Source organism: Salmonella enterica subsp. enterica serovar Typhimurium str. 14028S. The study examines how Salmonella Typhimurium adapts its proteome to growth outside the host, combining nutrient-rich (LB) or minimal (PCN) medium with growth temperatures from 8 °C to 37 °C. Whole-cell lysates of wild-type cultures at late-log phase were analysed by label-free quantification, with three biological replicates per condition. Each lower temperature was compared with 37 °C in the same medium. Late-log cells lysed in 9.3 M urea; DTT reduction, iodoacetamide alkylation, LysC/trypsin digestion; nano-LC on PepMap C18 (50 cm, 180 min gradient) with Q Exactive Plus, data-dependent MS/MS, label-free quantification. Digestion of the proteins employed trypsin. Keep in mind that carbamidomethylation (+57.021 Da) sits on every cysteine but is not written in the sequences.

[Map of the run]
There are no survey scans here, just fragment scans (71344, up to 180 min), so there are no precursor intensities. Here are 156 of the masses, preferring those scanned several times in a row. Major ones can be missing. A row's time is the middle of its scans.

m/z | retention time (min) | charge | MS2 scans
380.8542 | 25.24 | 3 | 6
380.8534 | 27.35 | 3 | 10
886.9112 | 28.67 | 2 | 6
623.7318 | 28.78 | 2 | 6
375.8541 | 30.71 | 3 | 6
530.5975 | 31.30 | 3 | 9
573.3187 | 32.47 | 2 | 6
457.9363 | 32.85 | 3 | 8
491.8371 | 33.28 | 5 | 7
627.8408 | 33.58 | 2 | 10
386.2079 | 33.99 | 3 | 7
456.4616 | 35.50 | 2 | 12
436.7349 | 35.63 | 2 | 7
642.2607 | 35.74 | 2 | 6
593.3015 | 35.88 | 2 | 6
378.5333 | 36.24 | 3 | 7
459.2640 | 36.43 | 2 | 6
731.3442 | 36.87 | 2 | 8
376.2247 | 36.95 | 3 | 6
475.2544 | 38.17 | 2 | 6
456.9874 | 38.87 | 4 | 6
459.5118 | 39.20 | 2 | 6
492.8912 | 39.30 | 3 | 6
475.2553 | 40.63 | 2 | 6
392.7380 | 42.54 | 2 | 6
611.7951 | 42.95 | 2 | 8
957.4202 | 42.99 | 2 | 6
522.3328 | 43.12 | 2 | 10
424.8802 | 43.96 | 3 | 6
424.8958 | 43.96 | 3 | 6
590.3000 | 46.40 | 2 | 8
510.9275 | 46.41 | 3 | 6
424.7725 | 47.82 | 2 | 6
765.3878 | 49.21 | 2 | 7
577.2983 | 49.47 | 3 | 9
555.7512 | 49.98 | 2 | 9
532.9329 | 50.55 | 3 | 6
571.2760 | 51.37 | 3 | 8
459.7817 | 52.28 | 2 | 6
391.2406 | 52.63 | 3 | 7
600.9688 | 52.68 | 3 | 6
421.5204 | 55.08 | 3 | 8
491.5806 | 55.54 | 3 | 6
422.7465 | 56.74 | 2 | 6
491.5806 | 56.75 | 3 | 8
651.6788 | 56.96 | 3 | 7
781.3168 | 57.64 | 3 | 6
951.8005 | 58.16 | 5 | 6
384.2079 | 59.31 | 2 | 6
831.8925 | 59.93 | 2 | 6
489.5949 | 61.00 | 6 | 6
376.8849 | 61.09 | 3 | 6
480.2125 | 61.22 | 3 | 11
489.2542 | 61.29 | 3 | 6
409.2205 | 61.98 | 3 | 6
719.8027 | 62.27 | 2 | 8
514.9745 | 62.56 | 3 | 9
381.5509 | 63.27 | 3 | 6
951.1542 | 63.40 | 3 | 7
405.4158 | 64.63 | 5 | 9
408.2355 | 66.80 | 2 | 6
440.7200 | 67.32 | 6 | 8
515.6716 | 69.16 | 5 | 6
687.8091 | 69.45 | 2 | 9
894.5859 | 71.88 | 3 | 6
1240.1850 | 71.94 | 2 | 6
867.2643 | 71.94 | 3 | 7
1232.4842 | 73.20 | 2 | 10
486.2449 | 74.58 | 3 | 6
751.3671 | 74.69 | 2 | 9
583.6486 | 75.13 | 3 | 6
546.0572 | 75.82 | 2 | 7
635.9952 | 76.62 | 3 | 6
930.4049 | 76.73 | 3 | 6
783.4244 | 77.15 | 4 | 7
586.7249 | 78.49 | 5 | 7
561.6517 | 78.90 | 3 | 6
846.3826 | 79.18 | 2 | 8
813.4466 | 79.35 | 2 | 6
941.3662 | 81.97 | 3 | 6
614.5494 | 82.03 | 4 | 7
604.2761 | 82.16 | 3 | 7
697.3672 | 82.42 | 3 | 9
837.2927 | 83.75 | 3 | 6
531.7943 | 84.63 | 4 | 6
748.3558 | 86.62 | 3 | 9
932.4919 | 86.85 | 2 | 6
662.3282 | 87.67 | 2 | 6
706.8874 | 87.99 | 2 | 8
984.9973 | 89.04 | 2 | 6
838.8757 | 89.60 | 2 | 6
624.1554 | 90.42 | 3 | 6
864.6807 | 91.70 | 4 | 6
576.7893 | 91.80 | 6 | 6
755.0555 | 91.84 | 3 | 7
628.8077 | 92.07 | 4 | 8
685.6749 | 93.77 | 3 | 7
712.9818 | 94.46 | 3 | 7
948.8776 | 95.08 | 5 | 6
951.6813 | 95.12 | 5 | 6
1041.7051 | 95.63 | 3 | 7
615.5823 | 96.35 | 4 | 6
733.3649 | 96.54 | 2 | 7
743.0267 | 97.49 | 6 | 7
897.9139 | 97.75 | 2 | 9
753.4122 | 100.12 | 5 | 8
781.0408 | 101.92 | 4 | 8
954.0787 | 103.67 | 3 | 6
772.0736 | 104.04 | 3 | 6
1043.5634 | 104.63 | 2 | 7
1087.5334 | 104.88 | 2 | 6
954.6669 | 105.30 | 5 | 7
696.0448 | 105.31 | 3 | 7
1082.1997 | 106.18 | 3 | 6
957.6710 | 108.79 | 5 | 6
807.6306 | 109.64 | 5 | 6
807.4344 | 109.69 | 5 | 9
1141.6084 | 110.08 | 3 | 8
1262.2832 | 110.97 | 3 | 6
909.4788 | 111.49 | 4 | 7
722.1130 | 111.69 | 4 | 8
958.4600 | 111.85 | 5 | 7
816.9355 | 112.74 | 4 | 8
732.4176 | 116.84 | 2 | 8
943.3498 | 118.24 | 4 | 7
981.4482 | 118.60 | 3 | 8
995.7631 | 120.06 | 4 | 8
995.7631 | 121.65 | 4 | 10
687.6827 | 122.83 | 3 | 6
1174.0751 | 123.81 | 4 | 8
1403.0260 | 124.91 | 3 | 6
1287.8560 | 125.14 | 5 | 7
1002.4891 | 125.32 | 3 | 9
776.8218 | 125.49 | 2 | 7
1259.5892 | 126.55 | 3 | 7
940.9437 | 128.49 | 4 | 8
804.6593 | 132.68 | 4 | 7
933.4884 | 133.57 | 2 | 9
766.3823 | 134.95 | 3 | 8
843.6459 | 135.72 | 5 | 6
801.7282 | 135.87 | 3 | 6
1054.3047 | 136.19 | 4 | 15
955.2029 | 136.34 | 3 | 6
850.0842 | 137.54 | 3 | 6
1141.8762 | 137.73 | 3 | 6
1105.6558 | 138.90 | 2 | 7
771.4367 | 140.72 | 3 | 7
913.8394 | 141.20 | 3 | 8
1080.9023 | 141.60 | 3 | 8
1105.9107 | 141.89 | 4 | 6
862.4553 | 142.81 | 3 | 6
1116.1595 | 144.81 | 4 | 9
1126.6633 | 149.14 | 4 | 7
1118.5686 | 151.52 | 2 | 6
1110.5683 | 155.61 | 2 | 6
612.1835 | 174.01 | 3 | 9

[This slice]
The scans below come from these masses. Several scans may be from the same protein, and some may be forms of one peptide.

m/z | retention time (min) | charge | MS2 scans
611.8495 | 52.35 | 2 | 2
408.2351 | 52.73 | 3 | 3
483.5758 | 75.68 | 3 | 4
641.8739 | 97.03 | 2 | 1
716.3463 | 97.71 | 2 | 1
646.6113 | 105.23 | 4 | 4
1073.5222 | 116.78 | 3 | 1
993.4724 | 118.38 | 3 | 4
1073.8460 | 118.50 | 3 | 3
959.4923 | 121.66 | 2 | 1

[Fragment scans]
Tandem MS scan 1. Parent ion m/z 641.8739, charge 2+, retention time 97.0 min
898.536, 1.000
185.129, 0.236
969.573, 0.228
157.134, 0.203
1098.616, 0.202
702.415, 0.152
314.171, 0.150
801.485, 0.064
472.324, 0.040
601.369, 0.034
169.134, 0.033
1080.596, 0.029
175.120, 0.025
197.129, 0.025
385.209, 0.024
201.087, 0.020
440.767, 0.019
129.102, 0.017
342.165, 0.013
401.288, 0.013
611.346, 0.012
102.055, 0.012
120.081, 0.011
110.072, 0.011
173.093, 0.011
Peak assignments: 175.120 -> y1 +R, 401.288 -> y3 +LL, 472.324 -> y4 +A, 601.369 -> y5 +E, 702.415 -> y6 +T, 801.485 -> y7 +V, 898.536 -> y8 +P, 969.573 -> y9 +A, 1098.616 -> y10 +E, 185.129 -> b2 +AL, 314.171 -> b3 +E, 385.209 -> b4 +A, 440.767 -> y8-H2O 2+, 1080.596 -> y10-H2O, 157.134 -> a2, 169.134 -> PV-CO internal, 173.093 -> EA-CO internal, 197.129 -> PV internal, 201.087 -> EA internal, 102.055 -> Imm-E
Top candidate: ALEAPVTEALLR
Confidence in the match: 99%
Protein: N-succinylarginine dihydrolase (astB, Q8ZPU9)

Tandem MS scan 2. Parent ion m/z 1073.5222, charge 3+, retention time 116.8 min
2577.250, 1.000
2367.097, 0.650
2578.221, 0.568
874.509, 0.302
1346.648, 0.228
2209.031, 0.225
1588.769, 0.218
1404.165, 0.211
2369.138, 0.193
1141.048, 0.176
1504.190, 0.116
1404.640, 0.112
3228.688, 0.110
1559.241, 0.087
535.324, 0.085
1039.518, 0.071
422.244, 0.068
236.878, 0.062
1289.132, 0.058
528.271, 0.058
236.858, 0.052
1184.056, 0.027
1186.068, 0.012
Peak assignments: 1588.769 -> y15, 1039.518 -> y19 2+, 2209.031 -> y20 +M, 2367.097 -> y22 +SA, 1184.056 -> y22 2+, 2577.250 -> y24 +PI, 1289.132 -> y24 2+, 528.271 -> b5
Top candidate: LVAEDNPISAMQVFDLRESMANGGGPACLR
Confidence in the match: 60%
Protein: N-succinylarginine dihydrolase (astB, Q8ZPU9), if the peptide is right

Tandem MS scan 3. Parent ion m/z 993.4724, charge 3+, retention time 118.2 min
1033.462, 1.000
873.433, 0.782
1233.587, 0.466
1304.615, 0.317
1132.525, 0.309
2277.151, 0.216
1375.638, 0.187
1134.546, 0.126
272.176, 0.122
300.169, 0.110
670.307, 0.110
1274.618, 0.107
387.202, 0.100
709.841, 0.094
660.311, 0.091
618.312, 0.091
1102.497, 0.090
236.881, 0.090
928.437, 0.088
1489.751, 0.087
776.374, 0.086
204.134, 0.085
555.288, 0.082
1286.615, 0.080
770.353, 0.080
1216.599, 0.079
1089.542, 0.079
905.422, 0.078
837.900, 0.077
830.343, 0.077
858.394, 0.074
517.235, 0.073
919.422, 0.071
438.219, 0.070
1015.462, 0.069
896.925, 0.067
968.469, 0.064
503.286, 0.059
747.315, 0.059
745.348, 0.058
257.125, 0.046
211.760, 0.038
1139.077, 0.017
Peak assignments: 204.134 -> y2 +GK, 503.286 -> y5 +ALD, 618.312 -> y6 +D, 776.374 -> y8 +SA, 873.433 -> y9 +P, 1033.462 -> y10 +C, 517.235 -> y10 2+, 1132.525 -> y11 +V, 1233.587 -> y12 +T, 1304.615 -> y13 +A, 1375.638 -> y14 +A, 745.348 -> y15 2+ +N, 300.169 -> b2 +WL, 387.202 -> b3 +S, 905.422 -> b9, 1015.462 -> y10-H2O, 1286.615 -> y13-H2O, 555.288 -> b5-H2O, 272.176 -> a2, 257.125 -> ANA internal
Top candidate: WLSSVSSASPMWVANAATVCPSADALDGK
Confidence in the match: 99%
Protein: N-succinylarginine dihydrolase (astB, Q8ZPU9)

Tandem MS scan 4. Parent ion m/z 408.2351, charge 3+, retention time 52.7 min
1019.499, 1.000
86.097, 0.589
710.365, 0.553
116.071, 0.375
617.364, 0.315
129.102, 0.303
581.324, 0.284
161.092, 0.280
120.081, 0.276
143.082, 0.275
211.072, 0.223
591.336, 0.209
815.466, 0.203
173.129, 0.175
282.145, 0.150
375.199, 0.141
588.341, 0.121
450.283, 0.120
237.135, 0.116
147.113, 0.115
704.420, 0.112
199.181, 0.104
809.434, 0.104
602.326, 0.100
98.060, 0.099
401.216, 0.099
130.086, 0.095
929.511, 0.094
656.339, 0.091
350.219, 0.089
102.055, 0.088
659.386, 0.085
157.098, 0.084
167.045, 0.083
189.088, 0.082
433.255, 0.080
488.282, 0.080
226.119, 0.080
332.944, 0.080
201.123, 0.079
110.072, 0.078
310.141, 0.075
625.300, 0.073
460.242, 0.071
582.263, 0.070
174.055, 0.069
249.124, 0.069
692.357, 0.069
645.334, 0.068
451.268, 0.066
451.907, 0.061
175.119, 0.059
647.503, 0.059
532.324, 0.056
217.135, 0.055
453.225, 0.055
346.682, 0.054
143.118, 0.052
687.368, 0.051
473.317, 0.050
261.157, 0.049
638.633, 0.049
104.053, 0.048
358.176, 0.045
Peak assignments: 147.113 -> y1 +K, 261.157 -> y2 +N, 375.199 -> y3 +N, 488.282 -> y4 +L, 602.326 -> y5 +N, 237.135 -> b2 +VH, 350.219 -> b3 +L, 451.268 -> b4 +T, 129.102 -> y1-H2O, 130.086 -> y1-NH3, 358.176 -> y3-NH3, 656.339 -> y6-NH3, 433.255 -> b4-H2O, 217.135 -> b4-H2O 2+, 532.324 -> b5-H2O, 86.097 -> Imm-L/I, 110.072 -> Imm-H
Top candidate: VHLTVANLNNK
Confidence in the match: 99%
Protein: N-succinylarginine dihydrolase (astB, Q8ZPU9)

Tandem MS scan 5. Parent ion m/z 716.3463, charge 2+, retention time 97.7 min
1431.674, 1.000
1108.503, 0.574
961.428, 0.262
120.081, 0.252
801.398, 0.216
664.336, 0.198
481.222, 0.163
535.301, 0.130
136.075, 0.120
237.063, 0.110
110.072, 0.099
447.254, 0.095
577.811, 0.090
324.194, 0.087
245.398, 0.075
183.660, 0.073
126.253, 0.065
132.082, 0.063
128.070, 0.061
Peak assignments: 535.301 -> y5, 664.336 -> y6 +E, 801.398 -> y7 +H, 961.428 -> y8 +C, 481.222 -> y8 2+, 1108.503 -> y9 +F, 324.194 -> b3 +(-17.03)-QVL, 110.072 -> Imm-H, 120.081 -> Imm-F
Top candidate: (-17.03)-QVLFCHEAAFAR
Confidence in the match: 90%
Protein: N-succinylarginine dihydrolase (astB, Q8ZPU9)

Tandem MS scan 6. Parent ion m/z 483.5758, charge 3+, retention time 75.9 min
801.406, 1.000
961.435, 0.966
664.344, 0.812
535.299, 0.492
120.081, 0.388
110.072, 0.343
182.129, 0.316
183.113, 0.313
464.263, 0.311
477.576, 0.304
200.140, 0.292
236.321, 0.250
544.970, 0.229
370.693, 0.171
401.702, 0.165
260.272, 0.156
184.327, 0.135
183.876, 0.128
Compared with scan 5, the neutral mass is about 17.03 Da heavier. Recurring here: that scan's y5, y6, y7 and y8.
Peak assignments: 464.263 -> y4, 535.299 -> y5 +A, 664.344 -> y6 +E, 801.406 -> y7 +H, 961.435 -> y8 +C, 200.140 -> a2, 477.576 -> precursor-H2O 3+, 110.072 -> Imm-H, 120.081 -> Imm-F
Top candidate: QVLFCHEAAFAR
Confidence in the match: 90%
Protein: N-succinylarginine dihydrolase (astB, Q8ZPU9)

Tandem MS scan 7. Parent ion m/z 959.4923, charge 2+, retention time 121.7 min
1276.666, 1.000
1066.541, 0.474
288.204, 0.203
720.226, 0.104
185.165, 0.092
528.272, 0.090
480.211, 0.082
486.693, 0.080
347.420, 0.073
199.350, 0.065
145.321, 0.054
Peak assignments: 288.204 -> y2 +LR, 1066.541 -> y9, 1276.666 -> y11 +PI, 528.272 -> b5, 185.165 -> a2
Top candidate: LVAEDNPISAMQVFDLR
Confidence in the match: 90%
Protein: N-succinylarginine dihydrolase (astB, Q8ZPU9)

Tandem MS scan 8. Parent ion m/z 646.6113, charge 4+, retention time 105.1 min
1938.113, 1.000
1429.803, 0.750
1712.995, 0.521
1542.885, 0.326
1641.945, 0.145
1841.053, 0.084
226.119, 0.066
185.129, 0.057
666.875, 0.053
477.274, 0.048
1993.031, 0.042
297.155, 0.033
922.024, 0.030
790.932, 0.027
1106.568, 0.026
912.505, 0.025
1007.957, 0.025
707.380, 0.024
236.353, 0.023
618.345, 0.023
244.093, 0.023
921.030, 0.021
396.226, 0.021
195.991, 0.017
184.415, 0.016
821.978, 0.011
Peak assignments: 618.345 -> y10 2+, 666.875 -> y11 2+ +P, 1429.803 -> y12 +P, 477.274 -> y12 3+, 1542.885 -> y13 +I, 1641.945 -> y14 +V, 1712.995 -> y15 +A, 1841.053 -> y16 +Q, 921.030 -> y16 2+, 1938.113 -> y17 +P, 185.129 -> b2 +AL, 912.505 -> y16-NH3 2+, 226.119 -> PQ internal, 244.093 -> DAG internal, 297.155 -> PQA internal, 396.226 -> PQAV internal
Top candidate: ALADAGFPQAVIPPHERPFIPALR
Confidence in the match: 90%
Protein: N-succinylarginine dihydrolase (astB, Q8ZPU9)

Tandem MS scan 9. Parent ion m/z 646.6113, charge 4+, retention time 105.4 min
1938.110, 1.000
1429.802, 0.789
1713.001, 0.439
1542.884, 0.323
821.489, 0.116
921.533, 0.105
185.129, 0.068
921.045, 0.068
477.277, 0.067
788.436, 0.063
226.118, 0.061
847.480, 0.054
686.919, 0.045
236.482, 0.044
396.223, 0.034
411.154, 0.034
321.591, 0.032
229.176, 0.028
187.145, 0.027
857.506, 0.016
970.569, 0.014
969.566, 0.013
Same precursor as scan 8 and at about the same time. The peaks in common include scan 8's b2, y12, y12 3+, y13, y15, y16 2+ and y17.
Peak assignments: 1429.802 -> y12, 477.277 -> y12 3+, 1542.884 -> y13 +I, 821.489 -> y14 2+ +V, 1713.001 -> y15 +A, 921.045 -> y16 2+ +Q, 1938.110 -> y17 +P, 969.566 -> y17 2+, 185.129 -> b2 +AL, 226.118 -> PQ internal, 396.223 -> PQAV internal
Top candidate: ALADAGFPQAVIPPHERPFIPALR
Confidence in the match: 90%
Protein: N-succinylarginine dihydrolase (astB, Q8ZPU9)

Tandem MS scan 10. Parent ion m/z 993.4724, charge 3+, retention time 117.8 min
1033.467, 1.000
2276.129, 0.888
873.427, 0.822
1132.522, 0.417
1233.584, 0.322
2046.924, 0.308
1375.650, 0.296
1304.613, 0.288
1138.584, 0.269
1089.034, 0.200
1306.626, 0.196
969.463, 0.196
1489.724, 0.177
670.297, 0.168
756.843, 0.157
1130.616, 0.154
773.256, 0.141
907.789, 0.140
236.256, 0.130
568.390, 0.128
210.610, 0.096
Same precursor as scan 3 and at about the same time. Shared peaks include that scan's y9, y10, y11, y12, y13 and y14.
Peak assignments: 873.427 -> y9, 1033.467 -> y10 +C, 1132.522 -> y11 +V, 1233.584 -> y12 +T, 1304.613 -> y13 +A, 1375.650 -> y14 +A, 1489.724 -> b14
Top candidate: WLSSVSSASPMWVANAATVCPSADALDGK
Confidence in the match: 90%
Protein: N-succinylarginine dihydrolase (astB, Q8ZPU9)

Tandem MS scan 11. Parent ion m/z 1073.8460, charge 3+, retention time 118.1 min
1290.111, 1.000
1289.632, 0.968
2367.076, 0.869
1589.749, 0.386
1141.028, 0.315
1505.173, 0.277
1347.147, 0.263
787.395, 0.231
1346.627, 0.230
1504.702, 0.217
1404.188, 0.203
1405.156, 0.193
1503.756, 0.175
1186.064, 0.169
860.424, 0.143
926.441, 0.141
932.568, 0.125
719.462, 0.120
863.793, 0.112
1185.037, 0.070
Peak assignments: 787.395 -> y8, 1589.749 -> y15, 926.441 -> y17 2+ +FD, 1141.028 -> y21 2+, 1289.632 -> y24 2+ +PIS, 1346.627 -> y25 2+ +N
Top candidate: LVAEDNPISAMQVFDLRESMAN(+0.98)GGGPACLR
Confidence in the match: 50%
Protein: N-succinylarginine dihydrolase (astB, Q8ZPU9), if the peptide is right

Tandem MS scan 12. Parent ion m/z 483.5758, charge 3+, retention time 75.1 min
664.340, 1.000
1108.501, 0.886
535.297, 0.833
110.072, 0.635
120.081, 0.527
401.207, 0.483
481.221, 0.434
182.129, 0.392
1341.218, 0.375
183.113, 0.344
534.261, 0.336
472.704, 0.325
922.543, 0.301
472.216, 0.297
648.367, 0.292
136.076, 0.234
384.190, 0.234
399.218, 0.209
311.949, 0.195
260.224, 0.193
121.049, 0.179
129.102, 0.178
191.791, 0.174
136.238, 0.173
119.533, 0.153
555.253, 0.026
Compared with scan 5, this peptide measures about 17.03 Da heavier. The peaks in common include that scan's y5, y6, y8 2+ and y9.
Peak assignments: 535.297 -> y5, 664.340 -> y6 +E, 401.207 -> y7 2+ +H, 481.221 -> y8 2+ +C, 1108.501 -> y9 +F, 472.216 -> y8-H2O 2+, 472.704 -> y8-NH3 2+, 384.190 -> b6-H2O 2+, 110.072 -> Imm-H, 120.081 -> Imm-F
Top candidate: QVLFCHEAAFAR
Confidence in the match: 90%
Protein: N-succinylarginine dihydrolase (astB, Q8ZPU9)

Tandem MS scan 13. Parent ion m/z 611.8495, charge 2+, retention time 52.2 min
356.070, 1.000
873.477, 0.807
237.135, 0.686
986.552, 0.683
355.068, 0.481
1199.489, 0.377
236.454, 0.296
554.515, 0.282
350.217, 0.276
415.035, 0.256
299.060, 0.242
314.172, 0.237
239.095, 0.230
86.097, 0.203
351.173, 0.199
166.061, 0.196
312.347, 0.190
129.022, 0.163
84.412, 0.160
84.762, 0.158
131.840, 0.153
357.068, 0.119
Peak assignments: 873.477 -> y8, 986.552 -> y9 +L, 237.135 -> b2 +VH, 350.217 -> b3 +L, 86.097 -> Imm-L/I
Top candidate: VHLTVANLNNK
Confidence in the match: 60%
Protein: N-succinylarginine dihydrolase (astB, Q8ZPU9), if the peptide is right

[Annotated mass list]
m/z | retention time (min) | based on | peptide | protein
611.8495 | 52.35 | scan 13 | VHLTVANLNNK (uncertain) | astB, if the peptide is right
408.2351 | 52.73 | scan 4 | VHLTVANLNNK | astB
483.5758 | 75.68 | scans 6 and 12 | QVLFCHEAAFAR | astB
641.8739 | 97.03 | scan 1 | ALEAPVTEALLR | astB
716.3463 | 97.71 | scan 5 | (-17.03)-QVLFCHEAAFAR | astB
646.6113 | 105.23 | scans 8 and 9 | ALADAGFPQAVIPPHERPFIPALR | astB
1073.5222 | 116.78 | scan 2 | LVAEDNPISAMQVFDLRESMANGGGPACLR (uncertain) | astB, if the peptide is right
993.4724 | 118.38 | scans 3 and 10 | WLSSVSSASPMWVANAATVCPSADALDGK | astB
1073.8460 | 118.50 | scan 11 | LVAEDNPISAMQVFDLRESMAN(+0.98)GGGPACLR (uncertain) | astB, if the peptide is right
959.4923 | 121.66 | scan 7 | LVAEDNPISAMQVFDLR | astB

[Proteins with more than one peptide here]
- Scans 1, 3, 4, 5, 6, 7, 8, 9, 10 and 12: 6 peptides of N-succinylarginine dihydrolase (astB, Q8ZPU9). These scans cover residues 51-74, 96-135, 139-150, 258-269 and 338-354 of its 447 residues. Scans 2, 11 and 13 may belong here too.